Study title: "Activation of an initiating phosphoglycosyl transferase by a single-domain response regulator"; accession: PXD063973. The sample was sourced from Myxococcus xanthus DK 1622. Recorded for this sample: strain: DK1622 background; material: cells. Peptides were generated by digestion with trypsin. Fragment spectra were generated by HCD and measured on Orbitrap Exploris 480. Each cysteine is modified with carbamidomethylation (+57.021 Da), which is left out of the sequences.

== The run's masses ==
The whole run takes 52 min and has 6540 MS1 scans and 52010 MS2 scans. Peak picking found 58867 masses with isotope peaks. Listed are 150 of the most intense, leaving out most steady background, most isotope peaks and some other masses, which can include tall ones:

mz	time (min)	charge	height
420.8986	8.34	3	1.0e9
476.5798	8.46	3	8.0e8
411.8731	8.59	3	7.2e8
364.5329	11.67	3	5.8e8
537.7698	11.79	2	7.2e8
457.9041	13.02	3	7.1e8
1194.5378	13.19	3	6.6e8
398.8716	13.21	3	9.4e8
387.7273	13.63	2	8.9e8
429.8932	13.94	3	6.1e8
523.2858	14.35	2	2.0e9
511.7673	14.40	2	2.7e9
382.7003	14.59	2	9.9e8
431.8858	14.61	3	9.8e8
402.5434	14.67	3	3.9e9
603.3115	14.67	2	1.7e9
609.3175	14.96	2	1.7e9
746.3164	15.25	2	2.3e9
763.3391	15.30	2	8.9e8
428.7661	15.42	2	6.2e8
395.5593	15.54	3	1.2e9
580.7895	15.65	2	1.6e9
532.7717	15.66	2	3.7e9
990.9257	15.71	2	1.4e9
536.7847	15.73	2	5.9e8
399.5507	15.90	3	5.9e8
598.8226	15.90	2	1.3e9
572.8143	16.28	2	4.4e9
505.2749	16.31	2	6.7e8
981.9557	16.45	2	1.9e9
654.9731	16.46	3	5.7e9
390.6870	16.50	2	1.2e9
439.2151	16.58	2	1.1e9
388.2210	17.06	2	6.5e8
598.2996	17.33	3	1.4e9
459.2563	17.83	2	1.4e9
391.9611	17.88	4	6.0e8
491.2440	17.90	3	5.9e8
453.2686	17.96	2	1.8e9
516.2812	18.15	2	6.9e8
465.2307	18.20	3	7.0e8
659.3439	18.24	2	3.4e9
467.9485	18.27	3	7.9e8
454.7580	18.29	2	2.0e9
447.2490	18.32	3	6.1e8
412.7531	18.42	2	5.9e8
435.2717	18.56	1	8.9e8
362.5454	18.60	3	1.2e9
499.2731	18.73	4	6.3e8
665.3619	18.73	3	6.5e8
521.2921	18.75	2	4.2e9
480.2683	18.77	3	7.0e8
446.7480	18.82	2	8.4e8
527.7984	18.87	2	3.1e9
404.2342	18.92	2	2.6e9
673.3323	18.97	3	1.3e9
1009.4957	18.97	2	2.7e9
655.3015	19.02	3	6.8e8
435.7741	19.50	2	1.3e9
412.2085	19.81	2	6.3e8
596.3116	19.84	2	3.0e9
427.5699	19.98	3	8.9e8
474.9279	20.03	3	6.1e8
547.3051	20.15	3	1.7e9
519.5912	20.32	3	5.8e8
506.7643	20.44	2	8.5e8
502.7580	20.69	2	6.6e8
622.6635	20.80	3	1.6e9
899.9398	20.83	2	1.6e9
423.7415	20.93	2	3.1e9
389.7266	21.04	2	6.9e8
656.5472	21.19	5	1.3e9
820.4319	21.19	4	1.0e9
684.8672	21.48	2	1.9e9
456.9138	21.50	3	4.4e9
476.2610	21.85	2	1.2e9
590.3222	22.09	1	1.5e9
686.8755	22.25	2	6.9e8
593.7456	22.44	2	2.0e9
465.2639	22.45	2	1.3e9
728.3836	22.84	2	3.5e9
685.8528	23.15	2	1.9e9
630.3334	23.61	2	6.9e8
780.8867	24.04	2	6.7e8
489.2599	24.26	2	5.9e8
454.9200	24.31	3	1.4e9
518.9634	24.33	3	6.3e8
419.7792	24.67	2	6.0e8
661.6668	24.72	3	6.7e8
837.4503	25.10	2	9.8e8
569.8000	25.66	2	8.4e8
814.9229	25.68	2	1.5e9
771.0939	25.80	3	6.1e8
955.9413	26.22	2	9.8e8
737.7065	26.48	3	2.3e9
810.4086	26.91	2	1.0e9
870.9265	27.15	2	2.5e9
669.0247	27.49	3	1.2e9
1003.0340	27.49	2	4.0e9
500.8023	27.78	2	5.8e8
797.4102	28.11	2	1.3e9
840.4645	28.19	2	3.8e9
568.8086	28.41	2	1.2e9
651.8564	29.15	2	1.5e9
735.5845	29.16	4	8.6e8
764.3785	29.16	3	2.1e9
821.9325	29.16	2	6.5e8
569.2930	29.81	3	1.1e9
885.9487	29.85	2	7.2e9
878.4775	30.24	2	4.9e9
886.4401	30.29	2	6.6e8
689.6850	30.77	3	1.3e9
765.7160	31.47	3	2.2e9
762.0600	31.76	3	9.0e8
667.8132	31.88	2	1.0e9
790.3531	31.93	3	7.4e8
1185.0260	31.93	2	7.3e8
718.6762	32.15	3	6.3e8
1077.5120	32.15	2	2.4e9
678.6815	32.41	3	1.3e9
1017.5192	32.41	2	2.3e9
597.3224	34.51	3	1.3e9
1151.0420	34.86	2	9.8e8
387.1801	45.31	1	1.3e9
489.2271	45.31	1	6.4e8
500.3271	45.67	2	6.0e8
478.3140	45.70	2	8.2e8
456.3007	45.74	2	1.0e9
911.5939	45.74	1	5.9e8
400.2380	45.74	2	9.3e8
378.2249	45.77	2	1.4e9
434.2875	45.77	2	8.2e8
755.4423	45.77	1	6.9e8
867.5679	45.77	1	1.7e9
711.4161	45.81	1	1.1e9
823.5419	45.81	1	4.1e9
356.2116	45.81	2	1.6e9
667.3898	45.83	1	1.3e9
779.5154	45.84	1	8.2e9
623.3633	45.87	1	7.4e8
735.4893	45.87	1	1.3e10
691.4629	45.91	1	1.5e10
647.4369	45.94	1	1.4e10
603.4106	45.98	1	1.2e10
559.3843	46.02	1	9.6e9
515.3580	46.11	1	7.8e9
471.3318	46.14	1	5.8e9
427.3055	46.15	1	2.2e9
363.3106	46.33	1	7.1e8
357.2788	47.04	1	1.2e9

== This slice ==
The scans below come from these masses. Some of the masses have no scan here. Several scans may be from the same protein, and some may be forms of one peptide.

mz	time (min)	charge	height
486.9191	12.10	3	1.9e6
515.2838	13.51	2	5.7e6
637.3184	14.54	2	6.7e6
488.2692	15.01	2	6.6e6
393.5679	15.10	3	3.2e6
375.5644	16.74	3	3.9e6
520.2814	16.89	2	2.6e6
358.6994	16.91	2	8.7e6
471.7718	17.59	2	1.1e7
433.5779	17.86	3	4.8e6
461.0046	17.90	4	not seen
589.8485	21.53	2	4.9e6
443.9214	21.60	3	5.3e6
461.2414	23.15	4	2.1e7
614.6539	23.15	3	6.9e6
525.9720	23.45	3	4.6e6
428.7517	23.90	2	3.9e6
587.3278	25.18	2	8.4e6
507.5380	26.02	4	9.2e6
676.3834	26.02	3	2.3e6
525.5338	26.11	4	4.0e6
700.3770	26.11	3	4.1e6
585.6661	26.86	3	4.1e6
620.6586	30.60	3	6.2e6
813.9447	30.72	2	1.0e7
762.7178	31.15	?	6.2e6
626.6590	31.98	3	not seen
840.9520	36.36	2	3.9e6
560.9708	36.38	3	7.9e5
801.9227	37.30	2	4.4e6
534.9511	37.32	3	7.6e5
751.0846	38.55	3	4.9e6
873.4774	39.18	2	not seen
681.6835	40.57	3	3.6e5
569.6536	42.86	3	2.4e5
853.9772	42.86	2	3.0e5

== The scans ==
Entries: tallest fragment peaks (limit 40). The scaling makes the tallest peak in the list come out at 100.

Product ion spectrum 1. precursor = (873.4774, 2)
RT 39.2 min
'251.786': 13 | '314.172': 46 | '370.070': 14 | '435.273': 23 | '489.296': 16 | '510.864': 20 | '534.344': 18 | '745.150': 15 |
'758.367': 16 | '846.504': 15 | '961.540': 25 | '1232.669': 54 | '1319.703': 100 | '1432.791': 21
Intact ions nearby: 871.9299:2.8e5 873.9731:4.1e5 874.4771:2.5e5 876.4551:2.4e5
Assigned peaks: b3 at 314.17, y3 at 435.27, y4 at 534.34, y8 at 961.54, y11 at 1232.67, y12 at 1319.70, y13 at 1432.79
Putative peptide: EALLSGDVDQALVLFR
Assignment confidence: 0.90
Source protein: Tetratricopeptide repeat protein (MXAN_0765, Q1DE92)

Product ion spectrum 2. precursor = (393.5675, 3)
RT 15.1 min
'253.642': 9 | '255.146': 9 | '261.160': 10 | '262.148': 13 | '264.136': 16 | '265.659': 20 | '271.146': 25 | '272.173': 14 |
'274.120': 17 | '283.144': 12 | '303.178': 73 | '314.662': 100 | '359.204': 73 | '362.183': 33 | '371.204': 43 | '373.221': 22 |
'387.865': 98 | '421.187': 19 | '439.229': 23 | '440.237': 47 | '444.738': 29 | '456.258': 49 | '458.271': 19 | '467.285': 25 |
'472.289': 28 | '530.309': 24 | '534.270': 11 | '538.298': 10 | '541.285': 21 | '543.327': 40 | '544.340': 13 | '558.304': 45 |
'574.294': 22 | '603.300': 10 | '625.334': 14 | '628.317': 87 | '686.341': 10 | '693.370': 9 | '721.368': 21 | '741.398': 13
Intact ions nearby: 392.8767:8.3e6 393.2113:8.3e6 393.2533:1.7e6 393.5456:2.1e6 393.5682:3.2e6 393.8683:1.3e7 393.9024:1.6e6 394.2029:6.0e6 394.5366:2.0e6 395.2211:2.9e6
Assigned peaks: y2-NH3 at 255.15, b5²⁺ at 262.15, y2 at 272.17, y3 at 373.22, y4 at 472.29, y5 at 543.33
Putative peptide: EKPAPLAVTPR
Assignment confidence: 0.90
Source protein: DNA polymerase I (polA, Q1D7R1)

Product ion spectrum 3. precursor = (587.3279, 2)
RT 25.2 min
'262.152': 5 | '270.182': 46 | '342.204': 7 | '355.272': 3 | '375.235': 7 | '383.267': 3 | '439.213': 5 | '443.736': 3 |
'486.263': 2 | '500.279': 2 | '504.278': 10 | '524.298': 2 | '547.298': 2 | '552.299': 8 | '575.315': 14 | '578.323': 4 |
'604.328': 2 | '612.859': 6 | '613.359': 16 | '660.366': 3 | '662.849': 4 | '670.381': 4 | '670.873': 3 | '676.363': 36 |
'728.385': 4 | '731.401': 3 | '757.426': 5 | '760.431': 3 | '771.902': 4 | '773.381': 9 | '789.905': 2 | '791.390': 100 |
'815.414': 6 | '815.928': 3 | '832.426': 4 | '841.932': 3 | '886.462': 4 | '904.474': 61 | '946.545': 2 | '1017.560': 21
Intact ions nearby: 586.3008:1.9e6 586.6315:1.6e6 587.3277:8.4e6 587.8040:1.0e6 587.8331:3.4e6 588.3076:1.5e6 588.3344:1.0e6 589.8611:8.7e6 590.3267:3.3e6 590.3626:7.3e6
Assigned peaks: y2 at 262.15, b3 at 270.18, LLD internal at 342.20, a4 at 355.27, y3 at 375.24, b4 at 383.27, y8-H2O²⁺ at 443.74, y4-H2O at 486.26, y9-H2O²⁺ at 500.28, y4 at 504.28, y5 at 575.32, precursor-H2O²⁺ at 578.32, b7 at 670.38, y6 at 676.36, y7-H2O at 773.38, y7 at 791.39, y8-H2O at 886.46, y8 at 904.47, y9 at 1017.56
Putative peptide: GVLLDTAELSR
Assignment confidence: 0.99
Source protein: DNA polymerase I (polA, Q1D7R1)

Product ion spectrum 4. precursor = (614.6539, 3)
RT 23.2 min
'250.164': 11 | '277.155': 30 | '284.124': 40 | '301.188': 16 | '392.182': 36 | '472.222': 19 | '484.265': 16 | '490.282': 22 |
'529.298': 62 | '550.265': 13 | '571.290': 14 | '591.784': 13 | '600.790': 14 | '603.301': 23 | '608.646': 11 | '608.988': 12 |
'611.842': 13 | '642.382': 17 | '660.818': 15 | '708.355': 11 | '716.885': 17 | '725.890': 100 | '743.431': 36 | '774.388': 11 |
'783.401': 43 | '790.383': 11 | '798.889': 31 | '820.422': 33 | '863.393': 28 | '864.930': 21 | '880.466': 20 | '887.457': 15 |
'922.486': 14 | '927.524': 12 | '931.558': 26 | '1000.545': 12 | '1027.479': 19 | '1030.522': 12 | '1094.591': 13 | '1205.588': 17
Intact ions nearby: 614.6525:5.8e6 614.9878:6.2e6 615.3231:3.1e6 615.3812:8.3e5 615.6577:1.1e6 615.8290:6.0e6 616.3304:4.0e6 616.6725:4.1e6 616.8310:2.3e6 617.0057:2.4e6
Assigned peaks: b2 at 277.16, PAD internal at 284.12, b3 at 392.18, DPMK internal at 472.22, y13³⁺ at 484.27, y9²⁺ at 490.28, y5 at 529.30, b9²⁺ at 550.27, PMKDV internal at 571.29, b10-H2O²⁺ at 591.78, b10²⁺ at 600.79, precursor-H2O³⁺ at 608.65, y11²⁺ at 611.84, y6 at 642.38, y13-H2O²⁺ at 716.89, y13²⁺ at 725.89, y7 at 743.43, y14²⁺ at 783.40, b14-NH3²⁺ at 790.38, b14²⁺ at 798.89, b7 at 863.39, y15²⁺ at 864.93, y10 at 1094.59
Putative peptide: LYDPMKDVHTLPADVK
Assignment confidence: 0.99
Source protein: DNA polymerase I (polA, Q1D7R1)

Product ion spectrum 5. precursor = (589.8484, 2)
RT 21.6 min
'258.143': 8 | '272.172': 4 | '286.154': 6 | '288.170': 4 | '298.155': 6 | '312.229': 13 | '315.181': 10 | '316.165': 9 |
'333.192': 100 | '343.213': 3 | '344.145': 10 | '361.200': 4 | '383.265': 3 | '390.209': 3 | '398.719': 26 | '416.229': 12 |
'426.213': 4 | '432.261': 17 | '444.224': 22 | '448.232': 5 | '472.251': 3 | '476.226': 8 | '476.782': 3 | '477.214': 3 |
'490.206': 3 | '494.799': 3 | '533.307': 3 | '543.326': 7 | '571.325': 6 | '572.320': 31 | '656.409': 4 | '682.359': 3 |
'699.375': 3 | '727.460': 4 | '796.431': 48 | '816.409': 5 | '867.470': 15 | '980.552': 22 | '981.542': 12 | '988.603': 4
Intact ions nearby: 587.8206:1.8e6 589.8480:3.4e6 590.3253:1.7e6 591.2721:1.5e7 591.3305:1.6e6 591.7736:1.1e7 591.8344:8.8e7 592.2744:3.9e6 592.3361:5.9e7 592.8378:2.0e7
Assigned peaks: b2 at 258.14, y2 at 272.17, y5 at 543.33, y6 at 656.41
Putative peptide: EKPAPLAVTPR
Assignment confidence: 0.90
Source protein: DNA polymerase I (polA, Q1D7R1)

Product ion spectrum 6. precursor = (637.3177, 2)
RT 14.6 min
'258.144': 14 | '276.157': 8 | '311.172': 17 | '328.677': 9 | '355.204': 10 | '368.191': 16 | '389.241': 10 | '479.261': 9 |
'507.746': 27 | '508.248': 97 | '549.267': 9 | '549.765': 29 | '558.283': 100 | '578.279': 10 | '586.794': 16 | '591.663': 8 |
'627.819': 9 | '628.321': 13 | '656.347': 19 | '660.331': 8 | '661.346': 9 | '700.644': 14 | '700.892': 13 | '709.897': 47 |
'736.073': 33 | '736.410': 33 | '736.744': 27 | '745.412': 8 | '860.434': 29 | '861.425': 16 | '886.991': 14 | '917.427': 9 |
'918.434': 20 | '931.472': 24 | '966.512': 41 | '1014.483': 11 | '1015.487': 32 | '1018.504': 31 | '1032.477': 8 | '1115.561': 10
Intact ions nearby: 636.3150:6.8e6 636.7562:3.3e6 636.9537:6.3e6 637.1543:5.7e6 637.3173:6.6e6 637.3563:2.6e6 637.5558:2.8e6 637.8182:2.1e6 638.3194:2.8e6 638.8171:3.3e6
Assigned peaks: y2-H2O at 258.14, y2 at 276.16, y3 at 389.24, y10-NH3²⁺ at 549.77, y10²⁺ at 558.28, y11-NH3²⁺ at 578.28, y11²⁺ at 586.79, precursor-H2O²⁺ at 628.32, y6 at 745.41, y7 at 860.43, y8 at 931.47, y9 at 1018.50, y10 at 1115.56
Putative peptide: TGPSADQEVLEK
Assignment confidence: 0.99
Source protein: DNA polymerase I (polA, Q1D7R1)

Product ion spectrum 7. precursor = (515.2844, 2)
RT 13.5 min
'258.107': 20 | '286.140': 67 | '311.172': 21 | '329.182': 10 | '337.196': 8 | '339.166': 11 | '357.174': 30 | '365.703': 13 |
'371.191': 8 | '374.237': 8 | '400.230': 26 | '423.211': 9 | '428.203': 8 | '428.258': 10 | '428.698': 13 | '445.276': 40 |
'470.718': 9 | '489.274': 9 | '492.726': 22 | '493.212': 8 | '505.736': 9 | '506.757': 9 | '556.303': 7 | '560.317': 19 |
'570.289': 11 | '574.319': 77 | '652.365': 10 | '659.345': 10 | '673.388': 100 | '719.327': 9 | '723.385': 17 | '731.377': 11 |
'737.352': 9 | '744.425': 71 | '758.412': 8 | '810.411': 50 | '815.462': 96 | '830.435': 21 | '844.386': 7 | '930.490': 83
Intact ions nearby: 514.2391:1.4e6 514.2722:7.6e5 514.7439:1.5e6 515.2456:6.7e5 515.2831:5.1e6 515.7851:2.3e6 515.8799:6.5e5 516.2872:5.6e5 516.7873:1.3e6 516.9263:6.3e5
Assigned peaks: DAA internal at 258.11, b3 at 286.14, a4 at 329.18, y6²⁺ at 337.20, b4-H2O at 339.17, b4 at 357.17, AAVE internal at 371.19, y3 at 374.24, y4 at 445.28, y5-H2O at 556.30, y5 at 574.32, y6 at 673.39, y7 at 744.43, y8 at 815.46, y9 at 930.49
Putative peptide: VDAAVEAQVK
Assignment confidence: 0.99
Source protein: DNA polymerase I (polA, Q1D7R1)

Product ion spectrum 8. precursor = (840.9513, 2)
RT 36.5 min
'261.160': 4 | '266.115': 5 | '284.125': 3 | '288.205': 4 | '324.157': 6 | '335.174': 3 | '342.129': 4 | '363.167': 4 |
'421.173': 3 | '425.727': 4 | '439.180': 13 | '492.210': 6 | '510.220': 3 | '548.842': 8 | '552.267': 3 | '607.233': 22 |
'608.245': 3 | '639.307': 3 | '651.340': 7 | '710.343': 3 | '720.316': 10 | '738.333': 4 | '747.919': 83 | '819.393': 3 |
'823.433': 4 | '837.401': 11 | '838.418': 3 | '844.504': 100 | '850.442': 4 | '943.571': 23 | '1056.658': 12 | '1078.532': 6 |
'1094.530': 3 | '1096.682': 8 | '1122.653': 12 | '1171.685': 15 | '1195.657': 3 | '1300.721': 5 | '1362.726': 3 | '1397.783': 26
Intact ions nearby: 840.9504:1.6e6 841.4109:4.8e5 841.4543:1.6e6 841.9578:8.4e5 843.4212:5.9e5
Assigned peaks: b3-H2O at 266.12, b3 at 284.13, y2 at 288.21, PPE internal at 324.16, PED internal at 342.13, b4-H2O at 363.17, PPED internal at 439.18, b5-H2O at 492.21, b5 at 510.22, PPEDL internal at 552.27, b6-H2O at 607.23, PPEDLV internal at 651.34, b7-H2O at 720.32, b7 at 738.33, y13²⁺ at 747.92, b8-H2O at 819.39, b8 at 837.40, y7 at 844.50, y8 at 943.57, y9 at 1056.66, y10 at 1171.69, y11 at 1300.72, y12 at 1397.78
Putative peptide: EGPPEDLVPQFALIR
Assignment confidence: 0.99
Source protein: DNA polymerase I (polA, Q1D7R1)

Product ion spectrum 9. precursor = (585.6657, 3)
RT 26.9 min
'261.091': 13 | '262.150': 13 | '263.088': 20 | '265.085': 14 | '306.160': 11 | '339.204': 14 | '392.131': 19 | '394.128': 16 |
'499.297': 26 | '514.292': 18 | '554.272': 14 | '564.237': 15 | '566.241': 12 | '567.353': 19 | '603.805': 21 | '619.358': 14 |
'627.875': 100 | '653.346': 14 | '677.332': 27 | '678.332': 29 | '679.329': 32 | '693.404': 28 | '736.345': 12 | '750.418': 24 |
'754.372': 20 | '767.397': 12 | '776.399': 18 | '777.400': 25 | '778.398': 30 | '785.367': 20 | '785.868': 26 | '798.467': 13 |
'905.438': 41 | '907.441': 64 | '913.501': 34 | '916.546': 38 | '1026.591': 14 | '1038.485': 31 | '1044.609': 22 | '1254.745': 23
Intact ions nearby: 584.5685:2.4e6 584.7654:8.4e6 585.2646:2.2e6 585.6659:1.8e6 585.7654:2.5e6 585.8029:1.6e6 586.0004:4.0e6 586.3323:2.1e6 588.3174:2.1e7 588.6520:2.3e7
Assigned peaks: PIQ internal at 339.20, y10-NH3²⁺ at 514.29, y12-NH3²⁺ at 619.36, y12²⁺ at 627.88, y14²⁺ at 750.42, y9 at 916.55, y10-H2O at 1026.59, y10 at 1044.61, y12 at 1254.75
Putative peptide: AAINMPIQGTAADLIKK
Assignment confidence: 0.90
Source protein: DNA polymerase I (polA, Q1D7R1)
Apparently also in the isolation window: MMEVLEEMR, charge 2, m/z 584.26; its peaks: b2 at 263.09, y2 at 306.16, b3 at 392.13, y5 at 677.33, y6 at 776.40, y7 at 905.44

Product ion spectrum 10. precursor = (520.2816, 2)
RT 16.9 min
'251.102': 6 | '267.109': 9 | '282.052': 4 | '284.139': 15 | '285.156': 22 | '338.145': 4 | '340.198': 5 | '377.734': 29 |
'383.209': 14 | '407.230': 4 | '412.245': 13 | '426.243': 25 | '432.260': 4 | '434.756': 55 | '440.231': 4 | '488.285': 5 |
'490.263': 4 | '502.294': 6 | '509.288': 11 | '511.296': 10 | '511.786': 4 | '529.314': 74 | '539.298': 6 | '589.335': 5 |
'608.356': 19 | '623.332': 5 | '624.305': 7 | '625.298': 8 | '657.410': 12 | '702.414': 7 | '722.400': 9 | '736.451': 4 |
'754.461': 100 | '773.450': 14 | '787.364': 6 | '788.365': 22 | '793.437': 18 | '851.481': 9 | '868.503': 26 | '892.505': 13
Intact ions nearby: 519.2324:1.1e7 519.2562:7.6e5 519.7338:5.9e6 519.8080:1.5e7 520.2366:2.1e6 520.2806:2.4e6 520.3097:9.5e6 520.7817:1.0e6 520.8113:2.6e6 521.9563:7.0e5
Assigned peaks: b2 at 267.11, b3 at 338.15, y4 at 490.26, y5 at 589.34, y6 at 702.41, y7 at 773.45, y8-H2O at 892.51
Putative peptide: EHALVDLSR
Assignment confidence: 0.90
Source protein: DNA polymerase I (polA, Q1D7R1)
Apparently also in the isolation window: GLNPKPWVK, charge 2, m/z 519.81; its peaks: b3 at 285.16, y3 at 432.26, y4 at 529.31, y5 at 657.41, y6 at 754.46, b7 at 793.44, y7 at 868.50

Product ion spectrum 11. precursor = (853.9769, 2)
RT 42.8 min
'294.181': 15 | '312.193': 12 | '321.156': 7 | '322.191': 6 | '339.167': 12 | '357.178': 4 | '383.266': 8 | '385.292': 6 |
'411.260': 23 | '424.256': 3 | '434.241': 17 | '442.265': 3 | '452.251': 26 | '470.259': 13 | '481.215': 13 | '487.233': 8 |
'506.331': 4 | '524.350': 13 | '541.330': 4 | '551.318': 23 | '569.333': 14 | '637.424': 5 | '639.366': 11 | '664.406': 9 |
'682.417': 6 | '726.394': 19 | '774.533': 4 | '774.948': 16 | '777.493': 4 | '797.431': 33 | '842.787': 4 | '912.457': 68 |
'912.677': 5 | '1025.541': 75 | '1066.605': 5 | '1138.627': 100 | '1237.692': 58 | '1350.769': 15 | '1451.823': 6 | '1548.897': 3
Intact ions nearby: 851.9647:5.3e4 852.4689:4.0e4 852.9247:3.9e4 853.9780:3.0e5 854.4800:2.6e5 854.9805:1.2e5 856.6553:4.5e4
Assigned peaks: PTL-H2O internal at 294.18, PTL internal at 312.19, y2 at 322.19, b4-H2O at 339.17, b4 at 357.18, PTLV internal at 411.26, a5 at 442.27, b5-H2O at 452.25, b5 at 470.26, b6-H2O at 551.32, b6 at 569.33, y5 at 639.37, b7-H2O at 664.41, b7 at 682.42, y6 at 726.39, y14²⁺ at 774.95, b8-H2O at 777.49, y7 at 797.43, y8 at 912.46, y9 at 1025.54, y10 at 1138.63, y11 at 1237.69, y12 at 1350.77, y13 at 1451.82, y14 at 1548.90
Putative peptide: SAPTLVLIDASGFIFR
Assignment confidence: 0.99
Source protein: DNA polymerase I (polA, Q1D7R1)

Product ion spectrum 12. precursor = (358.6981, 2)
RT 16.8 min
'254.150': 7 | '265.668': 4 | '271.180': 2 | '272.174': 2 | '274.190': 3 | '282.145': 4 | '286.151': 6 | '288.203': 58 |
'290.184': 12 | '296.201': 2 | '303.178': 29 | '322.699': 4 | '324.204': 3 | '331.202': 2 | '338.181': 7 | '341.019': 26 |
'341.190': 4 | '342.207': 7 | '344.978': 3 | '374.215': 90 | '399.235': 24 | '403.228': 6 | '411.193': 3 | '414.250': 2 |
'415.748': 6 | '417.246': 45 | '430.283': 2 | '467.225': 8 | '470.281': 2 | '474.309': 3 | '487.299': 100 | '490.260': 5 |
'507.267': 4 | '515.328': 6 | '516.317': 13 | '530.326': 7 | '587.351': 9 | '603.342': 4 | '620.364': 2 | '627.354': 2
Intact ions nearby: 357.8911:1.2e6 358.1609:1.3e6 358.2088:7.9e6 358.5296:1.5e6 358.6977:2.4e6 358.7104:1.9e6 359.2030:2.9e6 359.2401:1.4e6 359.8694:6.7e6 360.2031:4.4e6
Assigned peaks: nothing assigned
Putative peptide: no reliable match

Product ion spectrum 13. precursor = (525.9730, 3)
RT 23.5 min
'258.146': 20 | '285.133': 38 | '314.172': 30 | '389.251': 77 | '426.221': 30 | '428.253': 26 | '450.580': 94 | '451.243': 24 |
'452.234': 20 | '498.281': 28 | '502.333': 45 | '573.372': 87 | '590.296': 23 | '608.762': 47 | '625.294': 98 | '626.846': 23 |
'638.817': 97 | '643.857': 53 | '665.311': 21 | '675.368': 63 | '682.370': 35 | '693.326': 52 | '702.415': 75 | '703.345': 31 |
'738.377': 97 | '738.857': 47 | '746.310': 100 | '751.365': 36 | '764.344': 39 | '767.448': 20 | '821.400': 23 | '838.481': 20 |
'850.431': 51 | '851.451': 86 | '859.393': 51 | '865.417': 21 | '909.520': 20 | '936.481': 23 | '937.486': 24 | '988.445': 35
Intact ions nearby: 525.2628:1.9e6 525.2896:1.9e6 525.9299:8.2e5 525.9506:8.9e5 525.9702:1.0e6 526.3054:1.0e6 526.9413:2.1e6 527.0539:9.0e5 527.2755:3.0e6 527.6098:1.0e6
Assigned peaks: nothing assigned
Putative peptide: unknown

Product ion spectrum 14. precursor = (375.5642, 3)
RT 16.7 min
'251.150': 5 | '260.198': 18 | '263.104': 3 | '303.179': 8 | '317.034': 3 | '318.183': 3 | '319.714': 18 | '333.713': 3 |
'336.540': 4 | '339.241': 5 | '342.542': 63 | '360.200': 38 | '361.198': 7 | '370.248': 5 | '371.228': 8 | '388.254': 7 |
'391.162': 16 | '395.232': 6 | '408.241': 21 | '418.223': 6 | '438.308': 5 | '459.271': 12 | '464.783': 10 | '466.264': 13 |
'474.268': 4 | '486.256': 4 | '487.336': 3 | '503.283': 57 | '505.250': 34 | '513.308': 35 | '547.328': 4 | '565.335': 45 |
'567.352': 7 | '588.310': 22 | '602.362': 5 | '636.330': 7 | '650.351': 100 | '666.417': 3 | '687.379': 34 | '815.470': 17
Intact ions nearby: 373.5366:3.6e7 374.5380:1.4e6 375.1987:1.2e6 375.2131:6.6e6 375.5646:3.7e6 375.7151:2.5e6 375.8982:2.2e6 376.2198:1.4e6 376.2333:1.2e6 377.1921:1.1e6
Assigned peaks: y3 at 303.18, b6²⁺ at 333.71, PLK internal at 339.24, y10³⁺ at 342.54, y4 at 360.20, y8²⁺ at 408.24, b4 at 438.31, y5 at 459.27, y9²⁺ at 464.78, y10²⁺ at 513.31, PLKVE internal at 567.35, y6 at 588.31, b6 at 666.42, y7 at 687.38, y8 at 815.47
Putative peptide: VPLKVEVGAGR
Assignment confidence: 0.99
Source protein: DNA polymerase I (polA, Q1D7R1)

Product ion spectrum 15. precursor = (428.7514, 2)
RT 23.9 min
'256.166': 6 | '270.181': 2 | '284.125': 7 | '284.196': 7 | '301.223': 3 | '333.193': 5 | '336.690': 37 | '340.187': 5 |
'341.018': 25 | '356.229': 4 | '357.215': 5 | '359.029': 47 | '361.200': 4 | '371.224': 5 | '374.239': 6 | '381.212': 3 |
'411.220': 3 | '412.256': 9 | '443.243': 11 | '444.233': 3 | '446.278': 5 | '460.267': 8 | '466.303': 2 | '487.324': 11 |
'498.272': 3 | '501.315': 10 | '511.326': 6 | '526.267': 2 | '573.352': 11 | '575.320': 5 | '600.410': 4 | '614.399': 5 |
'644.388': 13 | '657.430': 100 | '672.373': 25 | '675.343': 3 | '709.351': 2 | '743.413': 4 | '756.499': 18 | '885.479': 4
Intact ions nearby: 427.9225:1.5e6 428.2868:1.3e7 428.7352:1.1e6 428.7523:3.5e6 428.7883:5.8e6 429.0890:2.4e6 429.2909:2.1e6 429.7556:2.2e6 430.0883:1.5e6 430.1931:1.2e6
Assigned peaks: y2 at 333.19, y5²⁺ at 336.69, b4 at 411.22, y3 at 446.28, y4 at 575.32, y5 at 672.37, y6 at 743.41
Putative peptide: LAPELWK
Assignment confidence: 0.90
Source protein: DNA polymerase I (polA, Q1D7R1)
Apparently also in the isolation window: VVGLLQVK, charge 2, m/z 428.29; its peaks: b3 at 256.17, y3 at 374.24, y4 at 487.32, y5 at 600.41, y6 at 657.43, y7 at 756.50

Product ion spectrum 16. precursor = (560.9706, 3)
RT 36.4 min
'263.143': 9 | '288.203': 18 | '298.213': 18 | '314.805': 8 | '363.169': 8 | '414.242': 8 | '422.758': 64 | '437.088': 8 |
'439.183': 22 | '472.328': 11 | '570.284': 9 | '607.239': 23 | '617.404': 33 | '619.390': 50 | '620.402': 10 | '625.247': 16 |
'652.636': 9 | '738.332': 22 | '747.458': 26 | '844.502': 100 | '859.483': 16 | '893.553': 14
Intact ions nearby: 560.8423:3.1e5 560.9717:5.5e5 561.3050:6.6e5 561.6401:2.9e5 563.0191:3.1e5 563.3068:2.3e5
The same neutral mass as scan 8, in a different charge state and at about the same time. Recurring here: scan 8's b7, y2 and y7.
Assigned peaks: y2 at 288.20, ALI internal at 298.21, b4-H2O at 363.17, y7-NH3²⁺ at 414.24, y7²⁺ at 422.76, PPED internal at 439.18, y4 at 472.33, b6-H2O at 607.24, y5 at 619.39, b6 at 625.25, b7 at 738.33, y6 at 747.46, y7 at 844.50
Putative peptide: EGPPEDLVPQFALIR
Assignment confidence: 0.99
Source protein: DNA polymerase I (polA, Q1D7R1)

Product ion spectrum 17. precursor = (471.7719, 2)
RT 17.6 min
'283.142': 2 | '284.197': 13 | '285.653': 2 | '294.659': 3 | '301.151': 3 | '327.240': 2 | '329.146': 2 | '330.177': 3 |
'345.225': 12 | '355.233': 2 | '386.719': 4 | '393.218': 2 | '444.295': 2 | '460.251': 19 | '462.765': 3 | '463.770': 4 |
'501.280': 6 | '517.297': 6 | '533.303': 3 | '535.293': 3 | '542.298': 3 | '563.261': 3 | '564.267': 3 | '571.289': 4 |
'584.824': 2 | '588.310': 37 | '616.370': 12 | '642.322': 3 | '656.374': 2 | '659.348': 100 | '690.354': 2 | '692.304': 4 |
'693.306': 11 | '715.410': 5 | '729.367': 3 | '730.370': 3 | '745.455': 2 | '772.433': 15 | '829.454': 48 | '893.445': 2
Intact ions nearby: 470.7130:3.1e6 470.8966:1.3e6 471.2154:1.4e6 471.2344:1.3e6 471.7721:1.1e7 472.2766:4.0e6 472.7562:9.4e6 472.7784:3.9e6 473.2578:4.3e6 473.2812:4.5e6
Assigned peaks: b3 at 284.20, y5-H2O²⁺ at 285.65, y5²⁺ at 294.66, a4 at 327.24, y6²⁺ at 330.18, y3 at 345.23, b4 at 355.23, y7²⁺ at 386.72, y4 at 460.25, precursor-H2O²⁺ at 462.77, y5-NH3 at 571.29, y5 at 588.31, y6-NH3 at 642.32, y6 at 659.35, y7 at 772.43, y8 at 829.45
Putative peptide: LGIAQDVAR
Assignment confidence: 0.99
Source protein: DNA polymerase I (polA, Q1D7R1)

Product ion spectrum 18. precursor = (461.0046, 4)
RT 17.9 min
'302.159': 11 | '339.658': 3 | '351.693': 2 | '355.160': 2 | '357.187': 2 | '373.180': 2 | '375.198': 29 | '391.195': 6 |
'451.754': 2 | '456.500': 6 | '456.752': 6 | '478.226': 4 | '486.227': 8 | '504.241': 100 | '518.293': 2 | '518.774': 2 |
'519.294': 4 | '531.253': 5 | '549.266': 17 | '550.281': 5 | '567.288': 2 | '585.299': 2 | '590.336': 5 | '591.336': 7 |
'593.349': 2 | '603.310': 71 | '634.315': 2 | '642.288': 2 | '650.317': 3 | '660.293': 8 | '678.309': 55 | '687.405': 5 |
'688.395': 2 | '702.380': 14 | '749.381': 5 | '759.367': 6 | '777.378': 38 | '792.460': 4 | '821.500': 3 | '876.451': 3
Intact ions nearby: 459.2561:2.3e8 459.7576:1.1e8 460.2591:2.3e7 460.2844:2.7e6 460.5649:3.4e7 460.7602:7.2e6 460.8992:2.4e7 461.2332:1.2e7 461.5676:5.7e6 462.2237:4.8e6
Assigned peaks: y3-H2O at 373.18, y3 at 391.20, precursor-H2O⁴⁺ at 456.50, precursor-NH3⁴⁺ at 456.75, y9²⁺ at 518.77, y4 at 519.29, y5 at 634.32
Putative peptide: ELKPTHVALAFDKESR
Assignment confidence: 0.90
Source protein: DNA polymerase I (polA, Q1D7R1)
Apparently also in the isolation window: KDFSAEVVEEAR, charge 3, m/z 460.56; its peaks: y3 at 375.20, b4 at 478.23, y4 at 504.24, b5 at 549.27, y5 at 603.31, b6 at 678.31, y6 at 702.38, b7 at 777.38, b8 at 876.45

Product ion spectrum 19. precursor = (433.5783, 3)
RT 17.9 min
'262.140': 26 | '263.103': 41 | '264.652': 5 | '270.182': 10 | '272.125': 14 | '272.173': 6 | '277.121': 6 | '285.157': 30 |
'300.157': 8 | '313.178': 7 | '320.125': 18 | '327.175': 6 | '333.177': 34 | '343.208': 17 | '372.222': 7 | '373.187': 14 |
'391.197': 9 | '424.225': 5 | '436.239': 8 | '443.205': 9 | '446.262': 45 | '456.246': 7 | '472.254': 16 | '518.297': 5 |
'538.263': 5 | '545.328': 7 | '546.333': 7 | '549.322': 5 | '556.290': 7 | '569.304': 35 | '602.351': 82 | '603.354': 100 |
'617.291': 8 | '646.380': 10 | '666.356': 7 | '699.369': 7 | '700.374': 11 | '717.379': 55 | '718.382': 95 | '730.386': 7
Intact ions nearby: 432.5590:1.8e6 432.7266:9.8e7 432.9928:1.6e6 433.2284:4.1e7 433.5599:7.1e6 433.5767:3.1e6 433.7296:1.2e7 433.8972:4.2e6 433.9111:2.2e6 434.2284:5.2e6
Assigned peaks: b6²⁺ at 327.18, y7²⁺ at 372.22, y4 at 436.24, b4 at 443.21, y5 at 549.32, b5 at 556.29, y6 at 646.38
Putative peptide: AYHAIPPLTTSK
Assignment confidence: 0.90
Source protein: DNA polymerase I (polA, Q1D7R1)
Apparently also in the isolation window: LKFEPDPEAPR, charge 3, m/z 433.56; its peaks: y2 at 272.17, y3 at 343.21, y4 at 472.25, b4 at 518.30, y5 at 569.30

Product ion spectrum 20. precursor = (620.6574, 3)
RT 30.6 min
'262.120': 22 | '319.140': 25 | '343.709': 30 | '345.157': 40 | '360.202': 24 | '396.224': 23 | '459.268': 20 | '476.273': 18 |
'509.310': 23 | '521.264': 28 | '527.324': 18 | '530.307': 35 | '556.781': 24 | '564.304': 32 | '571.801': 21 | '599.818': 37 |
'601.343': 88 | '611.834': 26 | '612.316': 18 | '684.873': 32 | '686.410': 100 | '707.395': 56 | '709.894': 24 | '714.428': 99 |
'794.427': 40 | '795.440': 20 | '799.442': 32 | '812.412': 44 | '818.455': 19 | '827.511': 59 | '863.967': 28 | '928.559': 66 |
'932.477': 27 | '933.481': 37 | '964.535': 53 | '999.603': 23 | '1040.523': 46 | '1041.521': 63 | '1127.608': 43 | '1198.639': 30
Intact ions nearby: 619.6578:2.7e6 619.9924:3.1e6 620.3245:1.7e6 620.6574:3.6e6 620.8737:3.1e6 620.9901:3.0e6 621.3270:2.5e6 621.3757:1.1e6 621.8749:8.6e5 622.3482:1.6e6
Assigned peaks: NFG internal at 319.14, b3 at 345.16, y11²⁺ at 564.30, y12²⁺ at 599.82, y14²⁺ at 684.87, y7 at 707.40, y8 at 794.43, y10 at 964.54, y11 at 1127.61, y12 at 1198.64
Putative peptide: MVNFGIAYGLSPHGLGAR
Assignment confidence: 0.90
Source protein: DNA polymerase I (polA, Q1D7R1)
Apparently also in the isolation window: LGAATLLAAVGQR, charge 2, m/z 620.87; its peaks: y3 at 360.20, y4 at 459.27, y5 at 530.31, y6 at 601.34, y7 at 714.43, y8 at 827.51, y9 at 928.56

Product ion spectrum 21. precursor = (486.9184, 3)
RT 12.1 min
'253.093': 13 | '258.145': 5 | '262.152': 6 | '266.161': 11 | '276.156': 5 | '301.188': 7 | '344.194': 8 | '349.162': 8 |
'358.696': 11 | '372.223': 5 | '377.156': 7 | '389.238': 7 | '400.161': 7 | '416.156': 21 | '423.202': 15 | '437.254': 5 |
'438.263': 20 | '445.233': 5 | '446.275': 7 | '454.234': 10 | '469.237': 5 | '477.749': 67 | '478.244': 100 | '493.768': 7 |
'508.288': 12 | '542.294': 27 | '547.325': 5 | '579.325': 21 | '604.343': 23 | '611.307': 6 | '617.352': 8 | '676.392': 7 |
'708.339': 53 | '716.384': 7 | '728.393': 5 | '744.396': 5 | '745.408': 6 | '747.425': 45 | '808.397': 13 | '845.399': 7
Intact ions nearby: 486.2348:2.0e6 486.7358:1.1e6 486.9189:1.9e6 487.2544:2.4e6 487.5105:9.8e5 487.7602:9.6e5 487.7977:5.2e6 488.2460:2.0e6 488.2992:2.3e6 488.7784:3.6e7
Relative to scan 6, this peptide measures about 185.11 Da heavier. The peaks in common include scan 6's y2, y3 and y6.
Assigned peaks: y2-H2O at 258.15, y2 at 276.16, b4 at 344.19, b8-NH3²⁺ at 349.16, y3 at 389.24, y5 at 617.35, y6 at 745.41
Putative peptide: GKTGPSADQEVLEK
Assignment confidence: 0.90
Source protein: DNA polymerase I (polA, Q1D7R1)

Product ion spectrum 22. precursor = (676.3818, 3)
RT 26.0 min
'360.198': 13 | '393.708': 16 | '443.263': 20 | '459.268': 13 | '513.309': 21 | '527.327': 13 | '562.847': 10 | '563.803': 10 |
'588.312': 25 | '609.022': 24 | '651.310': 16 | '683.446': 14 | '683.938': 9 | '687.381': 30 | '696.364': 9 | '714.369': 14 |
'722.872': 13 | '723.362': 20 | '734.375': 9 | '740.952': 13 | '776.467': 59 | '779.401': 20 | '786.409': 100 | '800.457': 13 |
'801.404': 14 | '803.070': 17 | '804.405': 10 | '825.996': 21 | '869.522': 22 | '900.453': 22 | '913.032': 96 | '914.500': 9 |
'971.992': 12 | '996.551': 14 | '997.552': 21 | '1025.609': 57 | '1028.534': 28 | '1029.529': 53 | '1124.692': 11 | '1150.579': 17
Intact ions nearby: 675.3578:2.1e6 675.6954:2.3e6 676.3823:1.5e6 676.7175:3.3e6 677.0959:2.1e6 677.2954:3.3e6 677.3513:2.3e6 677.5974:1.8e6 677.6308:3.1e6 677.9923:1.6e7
Relative to scan 14, the neutral mass is about 902.45 Da heavier. Recurring here: that scan's y4, y5, y6, y7 and y10²⁺.
Assigned peaks: y4 at 360.20, y5 at 459.27, y10²⁺ at 513.31, y11²⁺ at 562.85, y6 at 588.31, y18³⁺ at 609.02, y7 at 687.38, y14²⁺ at 740.95, y15²⁺ at 776.47, y16²⁺ at 826.00, y17²⁺ at 869.52, y18²⁺ at 913.03, y10 at 1025.61, y11 at 1124.69
Putative peptide: AMSSVADLKVPLKVEVGAGR
Assignment confidence: 0.99
Source protein: DNA polymerase I (polA, Q1D7R1)
Apparently also in the isolation window: RGCQIVSINPLPETGLNR, charge 3, m/z 675.36; its peaks: b6 at 714.37, y7 at 786.41, b7 at 801.40, y9 at 996.55, b9 at 1028.53

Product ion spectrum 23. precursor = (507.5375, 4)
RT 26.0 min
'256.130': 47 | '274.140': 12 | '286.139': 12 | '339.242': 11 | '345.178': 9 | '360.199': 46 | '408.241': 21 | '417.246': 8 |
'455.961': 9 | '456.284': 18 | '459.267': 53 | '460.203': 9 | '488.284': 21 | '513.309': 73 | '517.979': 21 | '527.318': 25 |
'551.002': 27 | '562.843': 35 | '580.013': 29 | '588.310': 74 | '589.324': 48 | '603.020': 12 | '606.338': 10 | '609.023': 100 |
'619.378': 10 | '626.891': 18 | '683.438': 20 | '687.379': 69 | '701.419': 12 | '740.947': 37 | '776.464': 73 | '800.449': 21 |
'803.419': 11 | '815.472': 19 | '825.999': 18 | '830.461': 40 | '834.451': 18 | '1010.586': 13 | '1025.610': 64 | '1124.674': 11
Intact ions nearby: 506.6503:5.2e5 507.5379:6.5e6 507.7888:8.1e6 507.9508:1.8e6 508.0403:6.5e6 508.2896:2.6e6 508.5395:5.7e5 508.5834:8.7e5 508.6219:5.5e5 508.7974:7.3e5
The same neutral mass as scan 22, at another charge and at about the same time. Shared peaks include that scan's y10, y10²⁺, y11, y11²⁺, y14²⁺, y15²⁺, y16²⁺ and y18³⁺.
Assigned peaks: SSV-H2O internal at 256.13, SSV internal at 274.14, VAD internal at 286.14, PLK internal at 339.24, SSVA internal at 345.18, y4 at 360.20, y8²⁺ at 408.24, y13³⁺ at 455.96, DLKV internal at 456.28, y5 at 459.27, y10²⁺ at 513.31, y15³⁺ at 517.98, y16³⁺ at 551.00, y11²⁺ at 562.84, y17³⁺ at 580.01, y6 at 588.31, y18³⁺ at 609.02, y12²⁺ at 626.89, y13²⁺ at 683.44, y7 at 687.38, y14²⁺ at 740.95, y15²⁺ at 776.46, y8 at 815.47, y16²⁺ at 826.00, y10 at 1025.61, y11 at 1124.67
Putative peptide: AMSSVADLKVPLKVEVGAGR
Assignment confidence: 0.99
Source protein: DNA polymerase I (polA, Q1D7R1)

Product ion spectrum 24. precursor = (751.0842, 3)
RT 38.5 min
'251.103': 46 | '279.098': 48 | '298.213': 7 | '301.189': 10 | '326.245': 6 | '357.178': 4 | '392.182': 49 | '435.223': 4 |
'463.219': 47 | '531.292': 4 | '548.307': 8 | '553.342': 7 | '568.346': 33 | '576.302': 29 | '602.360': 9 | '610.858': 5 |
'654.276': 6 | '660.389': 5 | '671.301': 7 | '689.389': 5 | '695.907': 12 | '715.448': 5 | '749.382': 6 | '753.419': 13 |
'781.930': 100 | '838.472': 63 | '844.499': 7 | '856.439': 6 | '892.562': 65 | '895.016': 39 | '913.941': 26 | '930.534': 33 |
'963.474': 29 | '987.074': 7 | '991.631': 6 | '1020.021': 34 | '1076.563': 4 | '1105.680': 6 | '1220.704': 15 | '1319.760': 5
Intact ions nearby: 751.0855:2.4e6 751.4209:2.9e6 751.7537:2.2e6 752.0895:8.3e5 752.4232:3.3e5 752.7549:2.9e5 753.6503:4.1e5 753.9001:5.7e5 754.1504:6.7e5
Assigned peaks: a2 at 251.10, b2 at 279.10, LAL internal at 298.21, y3 at 301.19, IGDA internal at 357.18, b3 at 392.18, a4 at 435.22, b4 at 463.22, a5 at 548.31, y11²⁺ at 553.34, y6 at 568.35, b5 at 576.30, y12²⁺ at 610.86, y13²⁺ at 660.39, b6 at 689.39, y14²⁺ at 695.91, y15²⁺ at 753.42, y16²⁺ at 781.93, y17²⁺ at 838.47, y9 at 892.56, y18²⁺ at 895.02, y19²⁺ at 930.53, y20²⁺ at 987.07, y10 at 991.63, y11 at 1105.68, y12 at 1220.70, y13 at 1319.76
Putative peptide: DYLALIGDAVDNVPKVPGIGPK
Assignment confidence: 0.99
Source protein: DNA polymerase I (polA, Q1D7R1)

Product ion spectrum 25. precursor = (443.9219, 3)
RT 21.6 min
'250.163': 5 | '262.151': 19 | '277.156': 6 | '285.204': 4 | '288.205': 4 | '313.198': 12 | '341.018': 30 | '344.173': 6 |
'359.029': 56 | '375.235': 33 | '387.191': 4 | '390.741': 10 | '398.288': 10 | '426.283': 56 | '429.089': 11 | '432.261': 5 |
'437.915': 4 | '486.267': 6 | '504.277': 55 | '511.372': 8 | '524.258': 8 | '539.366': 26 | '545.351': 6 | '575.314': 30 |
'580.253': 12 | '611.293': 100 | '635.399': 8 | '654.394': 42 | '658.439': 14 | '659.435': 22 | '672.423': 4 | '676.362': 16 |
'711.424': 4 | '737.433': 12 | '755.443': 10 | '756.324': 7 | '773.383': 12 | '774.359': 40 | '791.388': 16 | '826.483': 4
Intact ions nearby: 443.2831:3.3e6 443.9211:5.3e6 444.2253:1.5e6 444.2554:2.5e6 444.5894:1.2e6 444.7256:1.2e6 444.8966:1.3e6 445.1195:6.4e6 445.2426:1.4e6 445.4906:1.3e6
Relative to scan 3, the neutral mass is about 156.10 Da heavier. Recurring here: scan 3's y2, y3, y4, y5, y6 and y7. Moved by the same mass: scan 3's b3 to 426.28 (b4 here), b4 to 539.37 (b5 here), b7 to 826.48 (b8 here).
Assigned peaks: y2 at 262.15, a3 at 285.20, b3 at 313.20, y3 at 375.24, y7-H2O²⁺ at 387.19, a4 at 398.29, b4 at 426.28, precursor-H2O³⁺ at 437.92, y4-H2O at 486.27, y4 at 504.28, a5 at 511.37, b5 at 539.37, y5 at 575.31, b6 at 654.39, y6 at 676.36, b7-H2O at 737.43, b7 at 755.44, y7-H2O at 773.38, y7-NH3 at 774.36, y7 at 791.39, b8 at 826.48
Putative peptide: RGVLLDTAELSR
Assignment confidence: 0.99
Source protein: DNA polymerase I (polA, Q1D7R1)

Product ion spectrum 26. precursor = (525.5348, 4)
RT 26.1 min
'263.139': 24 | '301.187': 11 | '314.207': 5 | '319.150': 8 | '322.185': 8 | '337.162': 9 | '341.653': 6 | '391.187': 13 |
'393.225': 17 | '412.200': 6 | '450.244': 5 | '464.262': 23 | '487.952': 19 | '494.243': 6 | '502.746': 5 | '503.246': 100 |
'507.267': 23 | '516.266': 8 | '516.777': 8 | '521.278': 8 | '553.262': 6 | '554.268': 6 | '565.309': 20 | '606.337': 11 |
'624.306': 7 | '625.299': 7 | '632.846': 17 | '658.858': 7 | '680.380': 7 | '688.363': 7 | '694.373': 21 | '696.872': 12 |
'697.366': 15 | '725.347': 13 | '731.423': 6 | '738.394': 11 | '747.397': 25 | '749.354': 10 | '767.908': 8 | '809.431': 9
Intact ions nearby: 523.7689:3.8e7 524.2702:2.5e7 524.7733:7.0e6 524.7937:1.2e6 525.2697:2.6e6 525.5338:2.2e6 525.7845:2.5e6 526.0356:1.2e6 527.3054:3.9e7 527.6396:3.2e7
Assigned peaks: b3-H2O at 319.15, y2 at 322.19, b3 at 337.16, y3 at 393.23, b4 at 450.24, y4 at 464.26, b5 at 507.27, precursor-NH3⁴⁺ at 521.28, y5 at 565.31, b6 at 606.34, y11²⁺ at 632.85, b12²⁺ at 658.86, y12-NH3²⁺ at 688.36, b13²⁺ at 694.37, y12²⁺ at 696.87, y13-H2O²⁺ at 738.39, y13²⁺ at 747.40, b14²⁺ at 767.91, b15-H2O²⁺ at 809.43
Putative peptide: HAQLGVTQVRPEAFTAAFR
Assignment confidence: 0.99
Source protein: DNA polymerase I (polA, Q1D7R1)

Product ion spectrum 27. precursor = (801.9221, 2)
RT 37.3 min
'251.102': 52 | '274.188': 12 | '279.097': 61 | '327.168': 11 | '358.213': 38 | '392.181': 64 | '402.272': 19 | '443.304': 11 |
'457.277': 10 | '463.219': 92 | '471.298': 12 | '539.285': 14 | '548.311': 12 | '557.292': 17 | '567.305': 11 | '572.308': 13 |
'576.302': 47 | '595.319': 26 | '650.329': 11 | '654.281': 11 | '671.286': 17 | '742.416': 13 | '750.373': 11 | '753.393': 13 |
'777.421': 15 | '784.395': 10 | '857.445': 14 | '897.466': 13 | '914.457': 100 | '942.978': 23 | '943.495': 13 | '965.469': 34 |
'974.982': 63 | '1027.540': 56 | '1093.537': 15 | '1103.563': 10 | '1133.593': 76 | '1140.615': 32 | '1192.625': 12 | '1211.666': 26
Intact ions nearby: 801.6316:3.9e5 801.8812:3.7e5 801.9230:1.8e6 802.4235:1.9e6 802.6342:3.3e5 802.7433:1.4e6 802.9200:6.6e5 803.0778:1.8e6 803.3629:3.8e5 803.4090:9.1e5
Relative to scan 24, the neutral mass is about 648.40 Da lighter. Shared peaks include scan 24's b2, b3, b4 and b5. Moved by the same mass: scan 24's y11 to 457.28 (y4 here), y12 to 572.31 (y5 here).
Assigned peaks: a2 at 251.10, b2 at 279.10, b3 at 392.18, y4 at 457.28, b4 at 463.22, a5 at 548.31, y5 at 572.31, b5 at 576.30, y7 at 742.42, y9 at 914.46, y10 at 1027.54, y11 at 1140.62, y12 at 1211.67
Putative peptide: DYLALIGDAVDNVPK
Assignment confidence: 0.99
Source protein: DNA polymerase I (polA, Q1D7R1)

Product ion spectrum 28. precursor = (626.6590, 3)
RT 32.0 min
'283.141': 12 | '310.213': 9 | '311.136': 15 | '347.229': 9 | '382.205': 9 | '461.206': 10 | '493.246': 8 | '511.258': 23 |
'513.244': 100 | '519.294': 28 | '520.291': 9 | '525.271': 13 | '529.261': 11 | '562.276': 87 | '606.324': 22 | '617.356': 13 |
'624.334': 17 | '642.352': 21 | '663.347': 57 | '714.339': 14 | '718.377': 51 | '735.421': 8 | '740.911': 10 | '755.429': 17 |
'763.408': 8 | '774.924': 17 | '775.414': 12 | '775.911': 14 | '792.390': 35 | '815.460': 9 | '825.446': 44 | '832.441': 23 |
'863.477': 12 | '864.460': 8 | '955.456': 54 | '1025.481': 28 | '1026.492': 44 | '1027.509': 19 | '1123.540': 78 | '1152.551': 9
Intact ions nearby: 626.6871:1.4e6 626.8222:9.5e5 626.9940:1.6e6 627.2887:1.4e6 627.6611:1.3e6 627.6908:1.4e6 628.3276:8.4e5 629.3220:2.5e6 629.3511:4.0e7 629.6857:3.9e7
Assigned peaks: b4-H2O at 311.14, PAYE internal at 461.21, b6-H2O at 511.26, y5 at 519.29, b6 at 529.26, y11²⁺ at 562.28, y6 at 606.32, b7-H2O at 624.33, b7 at 642.35, y7 at 663.35, b8 at 755.43, y15²⁺ at 775.41, y15²⁺ isotope at 775.91, y8 at 792.39, y9 at 955.46, y10 at 1026.49, y11 at 1123.54
Putative peptide: EAGAVTLIPAYEGSPFGAK
Assignment confidence: 0.99
Source protein: DNA polymerase I (polA, Q1D7R1)

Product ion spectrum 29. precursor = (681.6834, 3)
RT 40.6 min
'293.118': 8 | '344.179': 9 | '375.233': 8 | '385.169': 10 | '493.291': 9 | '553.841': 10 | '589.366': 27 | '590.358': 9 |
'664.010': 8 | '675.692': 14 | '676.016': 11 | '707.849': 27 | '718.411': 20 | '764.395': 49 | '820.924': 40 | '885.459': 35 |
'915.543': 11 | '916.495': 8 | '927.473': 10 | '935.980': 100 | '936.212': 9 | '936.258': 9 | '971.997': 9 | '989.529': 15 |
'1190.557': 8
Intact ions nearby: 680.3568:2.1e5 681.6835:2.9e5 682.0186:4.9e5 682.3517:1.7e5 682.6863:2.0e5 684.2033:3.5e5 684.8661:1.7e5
Assigned peaks: TEL internal at 344.18, y3 at 375.23, b4-H2O at 385.17, y5 at 589.37, precursor-H2O³⁺ at 675.69, precursor-NH3³⁺ at 676.02, y12²⁺ at 707.85, y6 at 718.41, y13²⁺ at 764.40, y14²⁺ at 820.92, b8 at 885.46, y16-NH3²⁺ at 927.47, y16²⁺ at 935.98
Putative peptide: TATELIQQFGDVETLLSR, carrying a sodium ion in place of a proton (+21.982 Da) at an undetermined site
Assignment confidence: 0.40
Source protein: DNA polymerase I (polA, Q1D7R1), if the peptide is right

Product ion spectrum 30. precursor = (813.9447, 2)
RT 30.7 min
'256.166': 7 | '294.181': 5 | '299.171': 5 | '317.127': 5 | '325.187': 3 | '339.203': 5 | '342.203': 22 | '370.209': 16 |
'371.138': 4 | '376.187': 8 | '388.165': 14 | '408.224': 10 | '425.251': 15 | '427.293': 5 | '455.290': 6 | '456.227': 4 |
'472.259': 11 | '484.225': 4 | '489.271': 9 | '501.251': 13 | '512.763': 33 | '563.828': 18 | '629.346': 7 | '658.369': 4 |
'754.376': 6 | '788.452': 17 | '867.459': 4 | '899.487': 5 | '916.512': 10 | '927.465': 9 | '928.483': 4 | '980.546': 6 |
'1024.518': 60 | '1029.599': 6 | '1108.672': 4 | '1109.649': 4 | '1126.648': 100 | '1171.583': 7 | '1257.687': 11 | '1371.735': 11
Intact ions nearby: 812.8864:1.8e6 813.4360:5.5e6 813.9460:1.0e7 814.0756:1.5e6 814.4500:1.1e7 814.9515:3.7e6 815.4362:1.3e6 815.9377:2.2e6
Compared with scan 9, this peptide measures about 128.10 Da lighter. Shifted by that mass, divided by the ion's charge: that scan's y9 to 788.45 (y8 here), y10 to 916.51 (y9 here), y12 to 1126.65 (y11 here), y12²⁺ to 563.83 (y11²⁺ here).
Assigned peaks: b3 at 256.17, AIN internal at 299.17, PIQ internal at 339.20, b4 at 370.21, INMP internal at 456.23, b5-NH3 at 484.23, b5 at 501.25, y11²⁺ at 563.83, y12²⁺ at 629.35, y8 at 788.45, y9-NH3 at 899.49, y9 at 916.51, y10 at 1029.60, y11 at 1126.65, y12 at 1257.69, y13 at 1371.74
Putative peptide: AAINMPIQGTAADLIK
Assignment confidence: 0.90
Source protein: DNA polymerase I (polA, Q1D7R1)
Apparently also in the isolation window: LIDLFPPGDQQQVR, charge 2, m/z 813.44; its peaks: b3 at 342.20, b4 at 455.29, y8 at 927.47, y9 at 1024.52, y10 at 1171.58

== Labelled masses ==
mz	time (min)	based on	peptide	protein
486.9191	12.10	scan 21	GKTGPSADQEVLEK	polA
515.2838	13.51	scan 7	VDAAVEAQVK	polA
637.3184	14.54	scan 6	TGPSADQEVLEK	polA
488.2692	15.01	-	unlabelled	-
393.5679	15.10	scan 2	EKPAPLAVTPR	polA
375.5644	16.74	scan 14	VPLKVEVGAGR	polA
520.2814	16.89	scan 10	EHALVDLSR	polA
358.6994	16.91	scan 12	unlabelled	-
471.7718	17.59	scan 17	LGIAQDVAR	polA
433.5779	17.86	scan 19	AYHAIPPLTTSK	polA
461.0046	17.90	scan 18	ELKPTHVALAFDKESR	polA
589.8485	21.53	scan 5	EKPAPLAVTPR	polA
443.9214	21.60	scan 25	RGVLLDTAELSR	polA
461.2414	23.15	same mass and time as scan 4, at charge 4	LYDPMKDVHTLPADVK	polA
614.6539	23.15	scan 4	LYDPMKDVHTLPADVK	polA
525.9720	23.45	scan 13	unlabelled	-
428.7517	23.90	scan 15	LAPELWK	polA
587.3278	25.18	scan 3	GVLLDTAELSR	polA
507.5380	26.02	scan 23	AMSSVADLKVPLKVEVGAGR	polA
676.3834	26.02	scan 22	AMSSVADLKVPLKVEVGAGR	polA
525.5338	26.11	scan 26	HAQLGVTQVRPEAFTAAFR	polA
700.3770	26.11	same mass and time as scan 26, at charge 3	HAQLGVTQVRPEAFTAAFR	polA
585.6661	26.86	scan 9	AAINMPIQGTAADLIKK	polA
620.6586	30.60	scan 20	MVNFGIAYGLSPHGLGAR	polA
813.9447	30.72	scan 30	AAINMPIQGTAADLIK	polA
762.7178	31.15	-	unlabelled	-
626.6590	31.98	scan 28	EAGAVTLIPAYEGSPFGAK	polA
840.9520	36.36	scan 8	EGPPEDLVPQFALIR	polA
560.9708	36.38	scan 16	EGPPEDLVPQFALIR	polA
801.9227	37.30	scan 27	DYLALIGDAVDNVPK	polA
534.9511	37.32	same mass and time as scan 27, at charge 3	DYLALIGDAVDNVPK	polA
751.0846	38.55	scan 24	DYLALIGDAVDNVPKVPGIGPK	polA
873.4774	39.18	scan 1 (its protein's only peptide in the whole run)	EALLSGDVDQALVLFR	Tetratricopeptide repeat protein (Q1DE92) (rests on one peptide)
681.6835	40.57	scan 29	TATELIQQFGDVETLLSR with a sodium ion in place of a proton (+21.982 Da); the site is not settled (only a guess)	polA, if the peptide is right
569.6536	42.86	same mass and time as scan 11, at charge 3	SAPTLVLIDASGFIFR	polA
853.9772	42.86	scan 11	SAPTLVLIDASGFIFR	polA

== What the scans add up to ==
- Scans 2, 3, 4, 5, 6, 7, 8, 9, 10, 11, 14, 15, 16, 17, 18, 19, 20, 21, 22, 23, 24, 25, 26, 27, 28 and 30: 23 peptides of DNA polymerase I (polA, Q1D7R1). These scans cover residues 9-36, 56-71, 86-100, 155-170, 182-203, 304-314, 331-349, 369-387, 436-444, 491-497, 525-536, 541-550, 584-597, 739-765, 822-838 and 883-902 of its 908 residues. Scan 29 may belong here too.